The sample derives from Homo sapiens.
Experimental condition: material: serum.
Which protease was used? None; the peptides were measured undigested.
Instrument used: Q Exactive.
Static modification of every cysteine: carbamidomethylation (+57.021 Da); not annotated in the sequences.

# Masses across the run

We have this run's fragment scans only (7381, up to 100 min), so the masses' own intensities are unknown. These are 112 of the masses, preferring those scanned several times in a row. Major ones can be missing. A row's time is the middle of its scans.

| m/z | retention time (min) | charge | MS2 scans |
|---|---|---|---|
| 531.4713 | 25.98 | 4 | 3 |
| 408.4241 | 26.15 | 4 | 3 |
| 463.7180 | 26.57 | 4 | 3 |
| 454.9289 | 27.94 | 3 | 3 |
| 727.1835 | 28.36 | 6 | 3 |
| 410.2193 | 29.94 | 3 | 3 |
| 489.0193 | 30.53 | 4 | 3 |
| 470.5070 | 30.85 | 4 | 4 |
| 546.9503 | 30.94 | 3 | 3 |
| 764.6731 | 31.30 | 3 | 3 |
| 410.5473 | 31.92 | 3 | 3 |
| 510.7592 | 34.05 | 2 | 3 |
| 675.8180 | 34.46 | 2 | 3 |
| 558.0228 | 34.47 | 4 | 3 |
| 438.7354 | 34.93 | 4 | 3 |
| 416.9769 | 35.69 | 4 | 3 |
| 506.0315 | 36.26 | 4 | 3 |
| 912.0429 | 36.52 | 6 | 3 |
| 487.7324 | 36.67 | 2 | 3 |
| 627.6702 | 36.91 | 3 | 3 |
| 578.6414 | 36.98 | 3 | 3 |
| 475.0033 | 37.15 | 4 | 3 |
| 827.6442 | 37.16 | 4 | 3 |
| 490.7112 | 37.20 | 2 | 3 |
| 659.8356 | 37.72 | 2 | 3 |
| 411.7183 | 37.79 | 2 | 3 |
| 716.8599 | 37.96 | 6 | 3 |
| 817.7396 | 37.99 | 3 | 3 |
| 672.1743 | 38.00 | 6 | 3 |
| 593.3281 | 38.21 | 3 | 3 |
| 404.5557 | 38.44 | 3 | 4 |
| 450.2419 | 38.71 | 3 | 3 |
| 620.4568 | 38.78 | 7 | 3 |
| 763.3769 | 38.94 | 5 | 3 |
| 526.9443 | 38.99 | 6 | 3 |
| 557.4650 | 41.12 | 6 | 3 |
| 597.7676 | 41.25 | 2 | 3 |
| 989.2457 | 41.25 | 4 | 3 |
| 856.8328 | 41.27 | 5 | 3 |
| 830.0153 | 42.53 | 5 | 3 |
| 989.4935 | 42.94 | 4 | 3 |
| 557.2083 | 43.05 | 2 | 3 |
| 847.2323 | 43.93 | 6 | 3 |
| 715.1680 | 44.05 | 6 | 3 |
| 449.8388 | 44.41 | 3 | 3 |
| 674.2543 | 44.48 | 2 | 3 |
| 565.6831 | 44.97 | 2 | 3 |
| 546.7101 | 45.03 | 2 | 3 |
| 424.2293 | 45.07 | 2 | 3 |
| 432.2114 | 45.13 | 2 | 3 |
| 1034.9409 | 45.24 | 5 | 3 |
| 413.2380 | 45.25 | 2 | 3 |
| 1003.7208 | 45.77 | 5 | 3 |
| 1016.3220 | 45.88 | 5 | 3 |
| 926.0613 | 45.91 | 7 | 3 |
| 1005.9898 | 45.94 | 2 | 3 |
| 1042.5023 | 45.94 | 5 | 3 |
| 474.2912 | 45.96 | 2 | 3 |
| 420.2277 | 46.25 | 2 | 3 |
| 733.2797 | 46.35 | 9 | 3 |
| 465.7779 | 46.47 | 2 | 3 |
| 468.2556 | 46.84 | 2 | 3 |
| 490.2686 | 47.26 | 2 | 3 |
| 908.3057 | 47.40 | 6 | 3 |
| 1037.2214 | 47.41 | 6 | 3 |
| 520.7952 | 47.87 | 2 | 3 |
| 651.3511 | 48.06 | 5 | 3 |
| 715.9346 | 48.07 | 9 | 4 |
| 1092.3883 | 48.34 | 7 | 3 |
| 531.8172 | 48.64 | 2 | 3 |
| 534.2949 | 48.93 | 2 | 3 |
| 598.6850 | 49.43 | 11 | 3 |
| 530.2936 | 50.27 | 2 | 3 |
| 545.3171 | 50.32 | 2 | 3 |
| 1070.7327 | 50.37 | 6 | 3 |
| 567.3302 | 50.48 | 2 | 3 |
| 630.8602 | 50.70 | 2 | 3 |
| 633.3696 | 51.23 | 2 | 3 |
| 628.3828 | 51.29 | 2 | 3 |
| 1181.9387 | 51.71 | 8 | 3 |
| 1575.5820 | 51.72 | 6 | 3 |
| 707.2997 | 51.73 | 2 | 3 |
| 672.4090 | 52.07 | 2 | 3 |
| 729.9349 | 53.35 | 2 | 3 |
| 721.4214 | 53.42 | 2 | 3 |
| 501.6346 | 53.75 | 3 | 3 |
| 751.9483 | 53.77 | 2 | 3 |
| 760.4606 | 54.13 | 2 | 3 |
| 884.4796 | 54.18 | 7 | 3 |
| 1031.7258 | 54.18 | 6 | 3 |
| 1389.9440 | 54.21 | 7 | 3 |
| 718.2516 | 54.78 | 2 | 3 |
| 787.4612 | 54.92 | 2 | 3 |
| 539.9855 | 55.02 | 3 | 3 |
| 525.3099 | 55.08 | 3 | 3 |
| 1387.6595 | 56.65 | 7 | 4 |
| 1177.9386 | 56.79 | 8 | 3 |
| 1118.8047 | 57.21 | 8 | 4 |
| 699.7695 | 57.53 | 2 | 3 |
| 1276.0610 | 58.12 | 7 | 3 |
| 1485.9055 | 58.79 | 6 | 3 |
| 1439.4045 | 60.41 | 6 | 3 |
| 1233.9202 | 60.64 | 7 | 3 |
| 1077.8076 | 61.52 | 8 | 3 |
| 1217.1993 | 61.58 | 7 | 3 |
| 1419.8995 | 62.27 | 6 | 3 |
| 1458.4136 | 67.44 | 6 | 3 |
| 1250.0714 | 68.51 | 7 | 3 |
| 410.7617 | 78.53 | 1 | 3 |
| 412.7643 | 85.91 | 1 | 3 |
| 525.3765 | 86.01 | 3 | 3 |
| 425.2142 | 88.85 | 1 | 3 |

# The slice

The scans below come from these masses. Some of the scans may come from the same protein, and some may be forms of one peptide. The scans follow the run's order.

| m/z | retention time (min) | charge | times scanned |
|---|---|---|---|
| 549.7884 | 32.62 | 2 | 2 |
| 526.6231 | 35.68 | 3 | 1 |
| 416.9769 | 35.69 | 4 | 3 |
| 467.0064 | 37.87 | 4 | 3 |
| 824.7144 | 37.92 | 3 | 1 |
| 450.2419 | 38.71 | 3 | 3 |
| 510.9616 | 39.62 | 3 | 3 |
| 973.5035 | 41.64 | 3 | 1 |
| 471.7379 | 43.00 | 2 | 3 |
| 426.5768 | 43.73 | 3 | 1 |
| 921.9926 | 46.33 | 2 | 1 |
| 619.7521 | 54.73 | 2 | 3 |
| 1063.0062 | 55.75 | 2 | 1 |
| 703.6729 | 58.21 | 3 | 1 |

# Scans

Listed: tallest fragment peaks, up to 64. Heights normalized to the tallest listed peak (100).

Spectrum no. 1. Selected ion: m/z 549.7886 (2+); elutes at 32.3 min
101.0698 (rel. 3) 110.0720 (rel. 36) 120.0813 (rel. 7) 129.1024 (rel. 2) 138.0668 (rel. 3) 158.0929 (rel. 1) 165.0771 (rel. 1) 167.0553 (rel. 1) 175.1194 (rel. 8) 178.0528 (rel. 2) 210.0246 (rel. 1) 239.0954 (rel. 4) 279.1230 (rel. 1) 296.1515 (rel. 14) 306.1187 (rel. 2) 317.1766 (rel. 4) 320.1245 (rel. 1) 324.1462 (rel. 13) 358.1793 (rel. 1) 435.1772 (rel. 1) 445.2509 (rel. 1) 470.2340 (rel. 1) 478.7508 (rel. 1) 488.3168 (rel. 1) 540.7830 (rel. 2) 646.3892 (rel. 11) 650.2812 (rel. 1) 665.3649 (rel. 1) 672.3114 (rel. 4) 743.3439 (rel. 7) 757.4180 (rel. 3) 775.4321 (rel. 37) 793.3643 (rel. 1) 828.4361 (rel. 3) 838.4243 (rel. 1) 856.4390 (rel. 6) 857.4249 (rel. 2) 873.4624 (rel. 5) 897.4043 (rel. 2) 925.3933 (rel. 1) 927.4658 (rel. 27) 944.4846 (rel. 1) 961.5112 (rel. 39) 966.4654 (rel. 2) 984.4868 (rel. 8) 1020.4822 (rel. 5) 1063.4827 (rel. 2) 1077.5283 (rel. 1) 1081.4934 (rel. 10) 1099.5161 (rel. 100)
What it could be:
- HWESASLLR - 98%
Ions assigned:
110.0720	imm H
158.0929	y1-NH3
175.1194	y1
296.1515	a2
324.1462	b2
435.1772	b3-H2O
488.3168	y4
540.7830	prec-H2O++
646.3892	y6
757.4180	y7-H2O
775.4321	y7
793.3643	b7-H2O
944.4846	y8-NH3
961.5112	y8

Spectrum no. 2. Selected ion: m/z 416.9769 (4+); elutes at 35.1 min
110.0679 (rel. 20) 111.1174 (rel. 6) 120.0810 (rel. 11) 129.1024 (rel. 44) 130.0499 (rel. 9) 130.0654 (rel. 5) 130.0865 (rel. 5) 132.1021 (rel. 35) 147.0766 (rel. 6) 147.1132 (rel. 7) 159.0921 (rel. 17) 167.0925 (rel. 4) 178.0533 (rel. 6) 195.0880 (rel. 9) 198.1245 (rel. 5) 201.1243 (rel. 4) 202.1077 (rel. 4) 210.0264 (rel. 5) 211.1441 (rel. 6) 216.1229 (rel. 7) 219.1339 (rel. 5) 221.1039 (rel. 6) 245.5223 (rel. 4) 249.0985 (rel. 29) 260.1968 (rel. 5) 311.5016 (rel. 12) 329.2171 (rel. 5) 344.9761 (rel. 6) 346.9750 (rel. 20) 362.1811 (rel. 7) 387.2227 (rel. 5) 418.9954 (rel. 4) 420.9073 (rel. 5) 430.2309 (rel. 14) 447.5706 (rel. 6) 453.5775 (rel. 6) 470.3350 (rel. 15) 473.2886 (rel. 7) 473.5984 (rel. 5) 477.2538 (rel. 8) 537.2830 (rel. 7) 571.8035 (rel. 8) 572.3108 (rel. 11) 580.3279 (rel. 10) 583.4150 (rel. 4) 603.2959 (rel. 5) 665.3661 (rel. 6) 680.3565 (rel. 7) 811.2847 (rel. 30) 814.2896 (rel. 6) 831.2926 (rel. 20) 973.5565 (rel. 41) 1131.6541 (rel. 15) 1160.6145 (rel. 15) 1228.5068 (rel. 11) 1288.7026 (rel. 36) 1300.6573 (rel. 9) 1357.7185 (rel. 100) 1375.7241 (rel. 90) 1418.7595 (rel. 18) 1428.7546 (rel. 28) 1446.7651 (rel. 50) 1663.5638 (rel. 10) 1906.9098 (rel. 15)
What it could be:
- SKITHRIHWESASL - 98%
Ions assigned:
132.1021	y1
159.0921	imm W
198.1245	b2-H2O
201.1243	y2-H2O
219.1339	y2
329.2171	b3
387.2227	b9+++
430.2309	b10+++
571.8035	b9-NH3++
580.3279	b9++
973.5565	b8
1288.7026	b10
1357.7185	b11-H2O
1375.7241	b11
1418.7595	a12
1428.7546	b12-H2O
1446.7651	b12

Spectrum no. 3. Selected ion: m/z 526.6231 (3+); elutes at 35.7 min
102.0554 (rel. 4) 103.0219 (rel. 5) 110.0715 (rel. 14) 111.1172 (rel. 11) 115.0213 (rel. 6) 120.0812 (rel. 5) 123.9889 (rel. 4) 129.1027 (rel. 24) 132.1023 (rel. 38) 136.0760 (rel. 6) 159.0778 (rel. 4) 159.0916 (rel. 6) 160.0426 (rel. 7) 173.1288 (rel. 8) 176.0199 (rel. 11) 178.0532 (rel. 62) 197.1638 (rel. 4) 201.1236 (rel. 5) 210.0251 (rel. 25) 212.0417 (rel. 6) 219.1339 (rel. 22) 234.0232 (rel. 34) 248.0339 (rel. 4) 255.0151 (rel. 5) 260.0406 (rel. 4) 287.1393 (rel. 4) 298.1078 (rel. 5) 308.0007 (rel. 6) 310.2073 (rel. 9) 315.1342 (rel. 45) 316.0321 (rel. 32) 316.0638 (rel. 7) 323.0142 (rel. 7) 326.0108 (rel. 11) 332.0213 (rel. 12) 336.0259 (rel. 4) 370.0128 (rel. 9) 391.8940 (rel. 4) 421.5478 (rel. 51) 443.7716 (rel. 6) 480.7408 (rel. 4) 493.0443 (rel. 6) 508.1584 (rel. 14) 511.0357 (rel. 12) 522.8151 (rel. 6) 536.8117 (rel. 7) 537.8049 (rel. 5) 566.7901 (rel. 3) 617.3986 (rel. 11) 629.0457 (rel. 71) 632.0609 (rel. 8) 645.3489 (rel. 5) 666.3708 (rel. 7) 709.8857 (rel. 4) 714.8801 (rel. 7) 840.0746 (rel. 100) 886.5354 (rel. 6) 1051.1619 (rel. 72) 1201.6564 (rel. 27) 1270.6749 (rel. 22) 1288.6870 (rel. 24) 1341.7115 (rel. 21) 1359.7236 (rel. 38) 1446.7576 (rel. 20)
Against scan 2, this peptide measures about 87.03 Da lighter. Recurring here: that scan's y1 and y2. Shifted by that mass, divided by the ion's charge: that scan's b8 to 886.5354 (b7 here), b9++ to 536.8117 (b8++ here), b10 to 1201.6564 (b9 here), b11 to 1288.6870 (b10 here), b12 to 1359.7236 (b11 here).
What it could be:
- KITHRIHWESASL - 99%
Ions assigned:
102.0554	imm E
110.0715	imm H
132.1023	y1
159.0916	imm W
201.1236	y2-H2O
219.1339	y2
443.7716	b7++
536.8117	b8++
714.8801	b12-H2O++
886.5354	b7
1201.6564	b9
1270.6749	b10-H2O
1288.6870	b10
1341.7115	b11-H2O
1359.7236	b11
1446.7576	b12

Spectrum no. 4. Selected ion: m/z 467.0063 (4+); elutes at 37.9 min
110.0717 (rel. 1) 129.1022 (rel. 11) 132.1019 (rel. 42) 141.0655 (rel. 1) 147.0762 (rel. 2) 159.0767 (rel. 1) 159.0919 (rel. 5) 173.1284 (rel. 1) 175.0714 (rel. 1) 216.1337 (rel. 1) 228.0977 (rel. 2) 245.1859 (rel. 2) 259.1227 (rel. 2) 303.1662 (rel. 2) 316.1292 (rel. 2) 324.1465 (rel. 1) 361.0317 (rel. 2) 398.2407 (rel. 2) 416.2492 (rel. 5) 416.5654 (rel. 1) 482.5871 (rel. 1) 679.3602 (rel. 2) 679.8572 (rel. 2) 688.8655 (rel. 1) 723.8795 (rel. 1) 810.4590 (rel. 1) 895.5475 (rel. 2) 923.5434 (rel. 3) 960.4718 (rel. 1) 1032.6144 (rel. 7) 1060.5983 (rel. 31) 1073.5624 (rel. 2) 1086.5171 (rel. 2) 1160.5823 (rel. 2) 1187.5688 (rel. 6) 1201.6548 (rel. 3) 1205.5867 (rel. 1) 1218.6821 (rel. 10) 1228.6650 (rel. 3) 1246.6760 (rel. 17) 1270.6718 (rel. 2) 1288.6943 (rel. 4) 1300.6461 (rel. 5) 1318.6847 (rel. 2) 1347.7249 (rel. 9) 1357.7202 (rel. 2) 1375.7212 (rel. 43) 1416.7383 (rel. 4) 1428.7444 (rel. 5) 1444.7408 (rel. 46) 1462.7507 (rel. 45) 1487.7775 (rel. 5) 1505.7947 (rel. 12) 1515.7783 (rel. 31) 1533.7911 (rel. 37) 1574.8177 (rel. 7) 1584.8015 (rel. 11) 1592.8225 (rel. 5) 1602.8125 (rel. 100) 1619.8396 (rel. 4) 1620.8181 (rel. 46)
What it could be:
- SSKITHRIHWESASLL - 99%
Ions assigned:
110.0717	imm H
132.1019	y1
141.0655	internal SA-H2O
147.0762	a2
159.0767	internal SA
159.0919	imm W
175.0714	b2
216.1337	internal SK
245.1859	y2
303.1662	b3
316.1292	internal WE
324.1465	internal HW
398.2407	b4-H2O
416.2492	b4
679.3602	b11-H2O++
679.8572	b11-NH3++
810.4590	b7
895.5475	a8
923.5434	b8
1060.5983	b9
1218.6821	a10
1228.6650	b10-H2O
1246.6760	b10
1347.7249	a11
1357.7202	b11-H2O
1375.7212	b11
1444.7408	b12-H2O
1462.7507	b12
1505.7947	a13
1515.7783	b13-H2O
1533.7911	b13
1592.8225	a14
1602.8125	b14-H2O
1620.8181	b14

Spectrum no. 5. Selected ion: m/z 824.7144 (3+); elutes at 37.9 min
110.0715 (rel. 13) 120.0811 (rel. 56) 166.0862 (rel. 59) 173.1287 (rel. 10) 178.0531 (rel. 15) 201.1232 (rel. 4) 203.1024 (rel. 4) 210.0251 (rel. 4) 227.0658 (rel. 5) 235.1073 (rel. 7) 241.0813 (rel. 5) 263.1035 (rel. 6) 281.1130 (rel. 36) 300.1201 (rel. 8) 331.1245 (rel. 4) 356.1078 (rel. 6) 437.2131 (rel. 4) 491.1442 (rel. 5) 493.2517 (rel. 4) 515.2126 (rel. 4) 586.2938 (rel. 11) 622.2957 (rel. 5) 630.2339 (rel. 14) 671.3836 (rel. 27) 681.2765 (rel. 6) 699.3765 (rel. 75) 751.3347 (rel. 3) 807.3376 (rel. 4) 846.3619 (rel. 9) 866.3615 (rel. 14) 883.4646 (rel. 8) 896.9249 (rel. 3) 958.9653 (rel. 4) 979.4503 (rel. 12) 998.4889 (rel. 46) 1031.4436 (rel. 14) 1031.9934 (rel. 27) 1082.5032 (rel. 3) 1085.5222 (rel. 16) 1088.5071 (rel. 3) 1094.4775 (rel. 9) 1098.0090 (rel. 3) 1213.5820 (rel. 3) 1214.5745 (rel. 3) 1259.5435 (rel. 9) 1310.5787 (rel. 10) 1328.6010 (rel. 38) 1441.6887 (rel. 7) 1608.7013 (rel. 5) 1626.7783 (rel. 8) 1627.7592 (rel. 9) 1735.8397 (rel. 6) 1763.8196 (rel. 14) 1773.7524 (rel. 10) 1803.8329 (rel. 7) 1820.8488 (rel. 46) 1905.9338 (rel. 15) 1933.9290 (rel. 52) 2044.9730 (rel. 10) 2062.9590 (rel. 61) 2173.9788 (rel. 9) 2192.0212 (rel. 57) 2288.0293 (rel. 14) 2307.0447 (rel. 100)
What it could be:
- SLDRNLPSDSQDLGQHGLEEDF - 99%
Ions assigned:
110.0715	imm H
120.0811	imm F
166.0862	y1
173.1287	a2
201.1232	b2
263.1035	y2-H2O
281.1130	y2
300.1201	internal PSD
331.1245	internal DSQ
437.2131	internal HGLE
515.2126	internal PSDSQ
586.2938	b5
630.2339	internal PSDSQD
671.3836	a6
699.3765	b6
846.3619	y7
883.4646	b8
958.9653	b18-NH3++
998.4889	b9
1031.4436	y9
1031.9934	b19++
1085.5222	b10
1213.5820	b11
1259.5435	y11
1328.6010	b12
1441.6887	b13
1626.7783	b15
1735.8397	a16
1763.8196	b16
1773.7524	y16
1803.8329	b17-NH3
1820.8488	b17
1905.9338	a18
1933.9290	b18
2044.9730	b19-H2O
2062.9590	b19
2192.0212	b20
2307.0447	b21

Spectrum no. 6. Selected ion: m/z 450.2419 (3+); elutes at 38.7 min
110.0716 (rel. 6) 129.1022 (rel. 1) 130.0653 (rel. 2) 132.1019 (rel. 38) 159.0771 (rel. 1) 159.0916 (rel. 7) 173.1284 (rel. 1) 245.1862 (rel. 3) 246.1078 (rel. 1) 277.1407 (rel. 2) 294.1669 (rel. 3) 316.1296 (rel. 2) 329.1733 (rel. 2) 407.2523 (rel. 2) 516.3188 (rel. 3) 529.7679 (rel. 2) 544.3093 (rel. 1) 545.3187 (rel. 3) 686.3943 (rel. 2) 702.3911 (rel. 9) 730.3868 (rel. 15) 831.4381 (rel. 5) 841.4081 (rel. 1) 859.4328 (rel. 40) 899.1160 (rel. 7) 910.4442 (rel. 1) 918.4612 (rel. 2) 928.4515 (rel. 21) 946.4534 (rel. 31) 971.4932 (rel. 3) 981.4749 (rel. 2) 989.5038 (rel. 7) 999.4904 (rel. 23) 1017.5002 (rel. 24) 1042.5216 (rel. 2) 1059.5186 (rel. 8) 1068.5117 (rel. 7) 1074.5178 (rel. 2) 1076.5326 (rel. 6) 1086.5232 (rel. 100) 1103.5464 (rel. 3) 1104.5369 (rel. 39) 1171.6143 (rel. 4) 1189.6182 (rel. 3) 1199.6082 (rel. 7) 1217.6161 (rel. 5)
Relative to scan 4, this peptide measures about 516.29 Da lighter. The peaks in common include scan 4's y1 and y2. Shifted by that mass: scan 4's b7 to 294.1669 (b2 here), b8 to 407.2523 (b3 here), b9 to 544.3093 (b4 here), b10 to 730.3868 (b5 here), b11 to 859.4328 (b6 here).
What it could be:
- HRIHWESASLL - 99%
Ions assigned:
110.0716	imm H
132.1019	y1
159.0771	internal SA
159.0916	imm W
245.1862	y2
246.1078	internal SAS
277.1407	b2-NH3
294.1669	b2
316.1296	internal WE
407.2523	b3
516.3188	a4
544.3093	b4
702.3911	a5
730.3868	b5
831.4381	a6
859.4328	b6
928.4515	b7-H2O
946.4534	b7
989.5038	a8
999.4904	b8-H2O
1017.5002	b8
1076.5326	a9
1086.5232	b9-H2O
1104.5369	b9
1189.6182	a10
1199.6082	b10-H2O
1217.6161	b10

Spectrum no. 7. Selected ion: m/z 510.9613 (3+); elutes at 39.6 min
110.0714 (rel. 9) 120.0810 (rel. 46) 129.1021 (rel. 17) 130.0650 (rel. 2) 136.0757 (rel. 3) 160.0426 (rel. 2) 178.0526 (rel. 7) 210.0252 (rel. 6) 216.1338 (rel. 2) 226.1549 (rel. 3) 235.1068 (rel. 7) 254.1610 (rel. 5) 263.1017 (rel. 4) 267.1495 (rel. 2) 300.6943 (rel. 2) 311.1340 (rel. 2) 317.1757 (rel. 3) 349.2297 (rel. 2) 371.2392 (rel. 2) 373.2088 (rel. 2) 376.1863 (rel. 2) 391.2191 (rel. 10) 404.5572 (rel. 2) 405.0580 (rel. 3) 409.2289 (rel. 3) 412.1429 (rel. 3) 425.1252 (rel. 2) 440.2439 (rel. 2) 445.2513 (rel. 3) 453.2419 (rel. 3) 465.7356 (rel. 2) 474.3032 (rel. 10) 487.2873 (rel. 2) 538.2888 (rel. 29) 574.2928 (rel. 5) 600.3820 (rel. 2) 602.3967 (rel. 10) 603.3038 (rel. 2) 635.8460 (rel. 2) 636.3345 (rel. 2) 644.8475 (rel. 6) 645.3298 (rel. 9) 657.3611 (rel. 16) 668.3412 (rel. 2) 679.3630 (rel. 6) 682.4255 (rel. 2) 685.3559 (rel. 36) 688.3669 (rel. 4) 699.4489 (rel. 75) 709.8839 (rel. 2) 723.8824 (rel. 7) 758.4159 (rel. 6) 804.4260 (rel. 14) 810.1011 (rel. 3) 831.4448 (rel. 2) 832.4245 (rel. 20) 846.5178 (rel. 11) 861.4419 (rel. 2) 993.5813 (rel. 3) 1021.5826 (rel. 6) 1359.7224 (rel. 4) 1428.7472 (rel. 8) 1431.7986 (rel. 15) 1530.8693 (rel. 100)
What it could be:
- RPHFFFPKSRIV - 99%
Ions assigned:
110.0714	imm H
120.0810	imm F
216.1338	internal KS
226.1549	internal PK
254.1610	b2
373.2088	b3-H2O
391.2191	b3
474.3032	y4
538.2888	b4
602.3967	y5
657.3611	a5
682.4255	y6-NH3
685.3559	b5
699.4489	y6
804.4260	a6
832.4245	b6
846.5178	y7
993.5813	y8
1530.8693	prec

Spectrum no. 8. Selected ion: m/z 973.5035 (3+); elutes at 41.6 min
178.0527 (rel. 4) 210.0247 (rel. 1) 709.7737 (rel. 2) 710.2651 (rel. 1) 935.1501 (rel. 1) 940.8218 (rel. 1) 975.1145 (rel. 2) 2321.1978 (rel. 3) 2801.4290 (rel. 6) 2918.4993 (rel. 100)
What it could be: no peptide assigned

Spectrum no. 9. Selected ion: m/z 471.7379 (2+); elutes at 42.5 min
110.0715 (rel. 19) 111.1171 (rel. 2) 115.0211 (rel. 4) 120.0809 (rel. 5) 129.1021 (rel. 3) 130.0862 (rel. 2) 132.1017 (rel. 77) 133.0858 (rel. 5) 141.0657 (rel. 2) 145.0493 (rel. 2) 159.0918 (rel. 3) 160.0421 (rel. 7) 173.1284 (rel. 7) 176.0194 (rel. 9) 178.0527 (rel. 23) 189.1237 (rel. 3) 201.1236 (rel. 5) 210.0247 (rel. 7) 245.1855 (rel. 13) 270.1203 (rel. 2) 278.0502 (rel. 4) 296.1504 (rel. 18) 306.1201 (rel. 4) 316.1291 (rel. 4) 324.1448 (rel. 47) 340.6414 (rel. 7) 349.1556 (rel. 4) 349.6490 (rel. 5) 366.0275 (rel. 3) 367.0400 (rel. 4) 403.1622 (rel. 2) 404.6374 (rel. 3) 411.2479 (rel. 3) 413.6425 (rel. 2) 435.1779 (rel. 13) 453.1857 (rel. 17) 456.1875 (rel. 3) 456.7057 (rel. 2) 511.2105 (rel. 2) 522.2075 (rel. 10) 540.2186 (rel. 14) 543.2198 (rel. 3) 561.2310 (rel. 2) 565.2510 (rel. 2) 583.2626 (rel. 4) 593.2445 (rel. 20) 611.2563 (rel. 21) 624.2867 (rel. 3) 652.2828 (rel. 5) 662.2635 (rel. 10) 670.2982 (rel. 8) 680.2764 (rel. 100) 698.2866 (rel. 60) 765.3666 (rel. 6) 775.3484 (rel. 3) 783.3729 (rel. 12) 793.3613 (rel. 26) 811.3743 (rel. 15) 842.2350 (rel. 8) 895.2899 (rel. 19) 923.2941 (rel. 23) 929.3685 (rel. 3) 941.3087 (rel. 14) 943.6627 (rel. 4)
Relative to scan 6, this peptide measures about 406.24 Da lighter. The peaks in common include that scan's y1 and y2. Moved by the same mass: that scan's b5 to 324.1448 (b2 here), b6 to 453.1857 (b3 here), b7 to 540.2186 (b4 here), b8 to 611.2563 (b5 here), b9 to 698.2866 (b6 here).
What it could be:
- HWESASLL - 95%
Ions assigned:
110.0715	imm H
132.1017	y1
159.0918	imm W
173.1284	internal SL-CO
201.1236	internal SL
245.1855	y2
296.1504	a2
316.1291	internal WE
324.1448	b2
340.6414	b6-H2O++
349.6490	b6++
403.1622	internal WES
435.1779	b3-H2O
453.1857	b3
522.2075	b4-H2O
540.2186	b4
583.2626	a5
593.2445	b5-H2O
611.2563	b5
680.2764	b6-H2O
698.2866	b6
783.3729	a7
793.3613	b7-H2O
811.3743	b7

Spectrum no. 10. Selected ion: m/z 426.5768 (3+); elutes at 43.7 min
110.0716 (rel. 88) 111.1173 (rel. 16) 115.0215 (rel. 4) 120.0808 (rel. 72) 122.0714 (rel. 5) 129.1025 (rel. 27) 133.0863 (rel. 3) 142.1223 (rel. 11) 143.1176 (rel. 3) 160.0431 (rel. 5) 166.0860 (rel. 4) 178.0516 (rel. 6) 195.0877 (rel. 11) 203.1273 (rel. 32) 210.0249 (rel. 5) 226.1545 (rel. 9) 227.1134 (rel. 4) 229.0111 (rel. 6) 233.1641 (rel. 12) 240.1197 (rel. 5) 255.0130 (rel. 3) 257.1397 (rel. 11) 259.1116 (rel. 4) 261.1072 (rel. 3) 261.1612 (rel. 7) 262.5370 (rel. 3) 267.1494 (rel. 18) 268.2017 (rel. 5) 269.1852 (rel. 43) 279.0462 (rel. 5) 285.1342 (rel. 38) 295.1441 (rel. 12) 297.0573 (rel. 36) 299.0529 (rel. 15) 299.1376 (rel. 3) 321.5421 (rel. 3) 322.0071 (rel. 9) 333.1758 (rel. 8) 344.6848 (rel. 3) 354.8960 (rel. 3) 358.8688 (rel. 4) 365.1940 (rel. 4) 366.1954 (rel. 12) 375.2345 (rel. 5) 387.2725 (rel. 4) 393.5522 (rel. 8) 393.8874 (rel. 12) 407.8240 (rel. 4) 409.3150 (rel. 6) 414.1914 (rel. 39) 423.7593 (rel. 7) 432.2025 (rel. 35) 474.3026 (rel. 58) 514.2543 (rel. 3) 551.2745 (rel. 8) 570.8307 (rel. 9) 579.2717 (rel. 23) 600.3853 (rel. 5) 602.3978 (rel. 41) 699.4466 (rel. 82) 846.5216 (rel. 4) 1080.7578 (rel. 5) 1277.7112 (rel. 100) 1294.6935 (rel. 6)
Compared with scan 7, the neutral mass is about 253.15 Da lighter. Shared peaks include that scan's y4, y5, y6 and y7. Moved by the same mass: scan 7's b4 to 285.1342 (b2 here), b5 to 432.2025 (b3 here), b6 to 579.2717 (b4 here).
What it could be:
- HFFFPKSRIV - 99%
Ions assigned:
110.0716	imm H
120.0808	imm F
226.1545	internal PK
257.1397	a2
267.1494	internal FF-CO
285.1342	b2
295.1441	internal FF
387.2725	y3
414.1914	b3-H2O
423.7593	y7++
432.2025	b3
474.3026	y4
551.2745	a4
570.8307	y9++
579.2717	b4
602.3978	y5
699.4466	y6
846.5216	y7
1277.7112	prec

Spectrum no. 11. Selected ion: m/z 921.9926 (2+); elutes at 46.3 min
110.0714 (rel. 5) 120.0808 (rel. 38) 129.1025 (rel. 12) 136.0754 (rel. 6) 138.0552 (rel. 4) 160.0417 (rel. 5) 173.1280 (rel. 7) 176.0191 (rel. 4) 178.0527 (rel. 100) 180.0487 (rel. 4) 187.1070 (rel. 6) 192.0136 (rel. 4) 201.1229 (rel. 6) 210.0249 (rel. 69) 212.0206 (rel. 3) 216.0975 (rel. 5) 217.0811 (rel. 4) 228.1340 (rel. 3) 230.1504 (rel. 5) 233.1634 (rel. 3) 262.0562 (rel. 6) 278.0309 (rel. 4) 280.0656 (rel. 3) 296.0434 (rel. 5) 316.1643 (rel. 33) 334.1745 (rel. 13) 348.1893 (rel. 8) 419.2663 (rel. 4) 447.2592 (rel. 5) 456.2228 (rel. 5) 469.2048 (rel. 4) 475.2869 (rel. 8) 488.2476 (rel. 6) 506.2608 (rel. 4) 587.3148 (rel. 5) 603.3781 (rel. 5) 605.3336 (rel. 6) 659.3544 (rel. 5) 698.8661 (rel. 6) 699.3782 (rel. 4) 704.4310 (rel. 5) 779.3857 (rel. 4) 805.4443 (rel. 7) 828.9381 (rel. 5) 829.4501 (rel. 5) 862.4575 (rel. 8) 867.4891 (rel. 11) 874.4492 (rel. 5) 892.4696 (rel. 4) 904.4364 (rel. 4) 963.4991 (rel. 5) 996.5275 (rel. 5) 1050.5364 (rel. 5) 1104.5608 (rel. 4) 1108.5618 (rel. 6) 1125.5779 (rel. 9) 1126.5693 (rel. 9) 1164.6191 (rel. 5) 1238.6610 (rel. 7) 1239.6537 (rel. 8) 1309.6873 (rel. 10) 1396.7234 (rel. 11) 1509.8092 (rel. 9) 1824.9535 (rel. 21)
What it could be:
- VSFLSALEEYTKKLNT - 99%
Ions assigned:
120.0808	imm F
136.0754	imm Y
187.1070	b2
216.0975	y2-H2O
217.0811	y2-NH3
316.1643	b3-H2O
334.1745	b3
348.1893	internal SFL
419.2663	a4
447.2592	b4
475.2869	y4
587.3148	b6-H2O
603.3781	y5
605.3336	b6
698.8661	y12++
704.4310	y6
805.4443	b14++
828.9381	y14++
829.4501	b8-H2O
862.4575	b15++
867.4891	y7
996.5275	y8
1108.5618	y9-NH3
1125.5779	y9
1238.6610	y10
1239.6537	y10 M+1
1309.6873	y11
1396.7234	y12
1509.8092	y13

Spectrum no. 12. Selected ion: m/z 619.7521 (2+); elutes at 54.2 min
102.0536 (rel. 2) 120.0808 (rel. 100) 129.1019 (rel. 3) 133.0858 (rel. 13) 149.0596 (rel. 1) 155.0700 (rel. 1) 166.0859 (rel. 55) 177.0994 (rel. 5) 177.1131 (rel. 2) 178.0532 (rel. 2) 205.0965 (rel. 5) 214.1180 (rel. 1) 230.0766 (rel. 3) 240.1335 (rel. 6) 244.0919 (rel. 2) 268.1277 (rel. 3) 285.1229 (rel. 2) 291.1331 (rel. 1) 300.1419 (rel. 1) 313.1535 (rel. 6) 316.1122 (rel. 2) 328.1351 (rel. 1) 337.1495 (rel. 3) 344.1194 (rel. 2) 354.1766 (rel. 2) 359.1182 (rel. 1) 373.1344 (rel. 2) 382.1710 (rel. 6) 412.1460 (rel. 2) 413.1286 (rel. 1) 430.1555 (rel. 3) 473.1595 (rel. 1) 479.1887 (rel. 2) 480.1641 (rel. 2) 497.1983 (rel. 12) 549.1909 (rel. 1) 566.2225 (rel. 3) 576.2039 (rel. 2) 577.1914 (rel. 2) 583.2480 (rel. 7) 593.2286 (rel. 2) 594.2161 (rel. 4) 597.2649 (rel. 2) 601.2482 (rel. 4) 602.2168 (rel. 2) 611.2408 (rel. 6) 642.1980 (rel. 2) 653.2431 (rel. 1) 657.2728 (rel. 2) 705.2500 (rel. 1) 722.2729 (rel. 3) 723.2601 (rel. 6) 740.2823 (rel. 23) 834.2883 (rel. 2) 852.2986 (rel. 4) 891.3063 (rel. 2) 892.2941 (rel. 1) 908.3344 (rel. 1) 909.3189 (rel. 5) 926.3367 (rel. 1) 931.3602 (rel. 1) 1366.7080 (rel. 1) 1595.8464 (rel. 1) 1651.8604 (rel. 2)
What it could be: unknown

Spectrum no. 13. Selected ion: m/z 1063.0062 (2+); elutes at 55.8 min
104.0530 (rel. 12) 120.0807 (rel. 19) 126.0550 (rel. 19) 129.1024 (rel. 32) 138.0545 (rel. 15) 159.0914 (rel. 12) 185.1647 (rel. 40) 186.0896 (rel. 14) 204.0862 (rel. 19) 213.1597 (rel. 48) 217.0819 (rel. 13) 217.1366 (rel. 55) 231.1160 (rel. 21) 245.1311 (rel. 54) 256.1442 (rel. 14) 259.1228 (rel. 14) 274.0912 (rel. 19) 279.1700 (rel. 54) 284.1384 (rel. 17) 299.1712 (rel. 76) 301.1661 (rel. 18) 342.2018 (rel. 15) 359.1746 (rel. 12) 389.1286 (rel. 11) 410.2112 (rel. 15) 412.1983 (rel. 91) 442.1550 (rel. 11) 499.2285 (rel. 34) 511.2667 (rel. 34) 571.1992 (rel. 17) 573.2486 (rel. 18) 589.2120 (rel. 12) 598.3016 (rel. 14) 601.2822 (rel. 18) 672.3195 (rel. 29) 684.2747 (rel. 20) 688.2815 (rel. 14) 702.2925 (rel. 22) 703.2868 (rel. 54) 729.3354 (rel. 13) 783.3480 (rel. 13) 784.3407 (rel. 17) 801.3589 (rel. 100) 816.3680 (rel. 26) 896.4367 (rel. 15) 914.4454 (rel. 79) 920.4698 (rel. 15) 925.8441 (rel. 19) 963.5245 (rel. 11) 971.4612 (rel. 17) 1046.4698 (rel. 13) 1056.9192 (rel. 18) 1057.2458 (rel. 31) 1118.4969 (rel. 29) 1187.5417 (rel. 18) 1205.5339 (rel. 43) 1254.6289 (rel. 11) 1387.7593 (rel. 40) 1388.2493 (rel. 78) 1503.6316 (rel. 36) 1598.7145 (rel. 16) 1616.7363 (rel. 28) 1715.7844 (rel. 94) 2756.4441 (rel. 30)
What it could be:
- IVEGSDAEIGM(ox)SPWQVMLF - 99%
Ions assigned:
104.0530	imm M
120.0807	imm F
159.0914	imm W
185.1647	a2
213.1597	b2
279.1700	y2
342.2018	b3
359.1746	internal QVM
389.1286	internal EGSD
410.2112	y3
412.1983	internal PWQ
499.2285	internal SPWQ
511.2667	internal PWQV
601.2822	b6
672.3195	b7
783.3480	b8-H2O
801.3589	b8
896.4367	b9-H2O
914.4454	b9
920.4698	y7
971.4612	b10
1118.4969	b11
1205.5339	b12
1598.7145	b15-H2O
1616.7363	b15
1715.7844	b16

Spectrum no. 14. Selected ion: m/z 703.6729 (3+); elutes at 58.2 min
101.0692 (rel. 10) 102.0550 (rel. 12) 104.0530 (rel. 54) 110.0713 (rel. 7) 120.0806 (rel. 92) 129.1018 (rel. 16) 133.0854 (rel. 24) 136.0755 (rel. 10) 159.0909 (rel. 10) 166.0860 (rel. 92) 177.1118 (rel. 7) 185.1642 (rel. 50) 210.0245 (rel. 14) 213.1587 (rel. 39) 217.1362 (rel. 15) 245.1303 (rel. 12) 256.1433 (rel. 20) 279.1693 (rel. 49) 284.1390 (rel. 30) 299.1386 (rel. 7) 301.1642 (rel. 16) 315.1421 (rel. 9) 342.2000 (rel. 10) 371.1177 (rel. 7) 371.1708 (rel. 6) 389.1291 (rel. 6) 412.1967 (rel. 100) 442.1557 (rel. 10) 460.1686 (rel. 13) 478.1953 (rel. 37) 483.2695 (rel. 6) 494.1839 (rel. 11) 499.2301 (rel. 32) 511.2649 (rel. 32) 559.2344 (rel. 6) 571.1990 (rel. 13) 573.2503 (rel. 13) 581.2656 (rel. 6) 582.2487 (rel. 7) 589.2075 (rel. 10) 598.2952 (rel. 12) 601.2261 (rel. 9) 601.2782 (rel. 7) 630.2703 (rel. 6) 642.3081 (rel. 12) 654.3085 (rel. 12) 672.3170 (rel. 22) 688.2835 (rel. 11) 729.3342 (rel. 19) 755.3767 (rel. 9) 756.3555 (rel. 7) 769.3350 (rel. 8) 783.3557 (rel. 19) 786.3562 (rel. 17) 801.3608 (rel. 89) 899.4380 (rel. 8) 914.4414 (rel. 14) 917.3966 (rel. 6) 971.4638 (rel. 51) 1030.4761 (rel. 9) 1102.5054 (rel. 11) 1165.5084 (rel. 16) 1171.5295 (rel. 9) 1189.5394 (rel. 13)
Relative to scan 13, this peptide measures about 16.00 Da lighter. Shared peaks include that scan's b2, b3, b6, b7, b8, b9, b10 and y2. Moved by the same mass: that scan's b11 to 1102.5054, b12 to 1189.5394.
What it could be:
- IVEGSDAEIGMSPWQVMLF - 99%
Ions assigned:
101.0692	imm Q
102.0550	imm E
104.0530	imm M
120.0806	imm F
159.0909	imm W
166.0860	y1
185.1642	a2
213.1587	b2
217.1362	internal ML-CO
245.1303	internal ML
256.1433	internal PW-CO
279.1693	y2
284.1390	internal PW
315.1421	internal WQ
342.2000	b3
371.1708	internal SPW
389.1291	internal EGSD
412.1967	internal PWQ
499.2301	internal SPWQ
511.2649	internal PWQV
601.2782	b6
642.3081	internal PWQVM
654.3085	b7-H2O
672.3170	b7
783.3557	b8-H2O
801.3608	b8
914.4414	b9
971.4638	b10
1102.5054	b11
1171.5295	b12-H2O
1189.5394	b12

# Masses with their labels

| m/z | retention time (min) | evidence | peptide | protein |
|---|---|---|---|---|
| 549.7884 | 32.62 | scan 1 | HWESASLLR | C3 |
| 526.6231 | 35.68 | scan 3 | KITHRIHWESASL | C3 |
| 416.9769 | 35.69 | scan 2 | SKITHRIHWESASL | C3 |
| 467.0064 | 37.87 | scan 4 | SSKITHRIHWESASLL | C3 |
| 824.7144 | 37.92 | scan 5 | SLDRNLPSDSQDLGQHGLEEDF | SRGN |
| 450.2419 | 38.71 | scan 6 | HRIHWESASLL | C3 |
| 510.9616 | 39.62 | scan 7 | RPHFFFPKSRIV | CLU |
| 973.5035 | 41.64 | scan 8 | unassigned | - |
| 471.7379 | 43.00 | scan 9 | HWESASLL | C3 |
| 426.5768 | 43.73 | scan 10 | HFFFPKSRIV | CLU |
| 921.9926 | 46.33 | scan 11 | VSFLSALEEYTKKLNT | APOA1 |
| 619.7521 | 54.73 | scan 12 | unassigned | - |
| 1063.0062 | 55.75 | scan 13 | IVEGSDAEIGM(ox)SPWQVMLF | F2 |
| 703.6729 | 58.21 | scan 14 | IVEGSDAEIGMSPWQVMLF | F2 |

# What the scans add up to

- Scans 1, 2, 3, 4, 6 and 9: 6 peptides of Complement C3 (C3, P01024). These scans cover residues 1304-1320 of its 1663 residues.
- Scans 7 and 10: 2 peptides of Clusterin (CLU, P10909). These scans cover residues 215-226 of its 449 residues.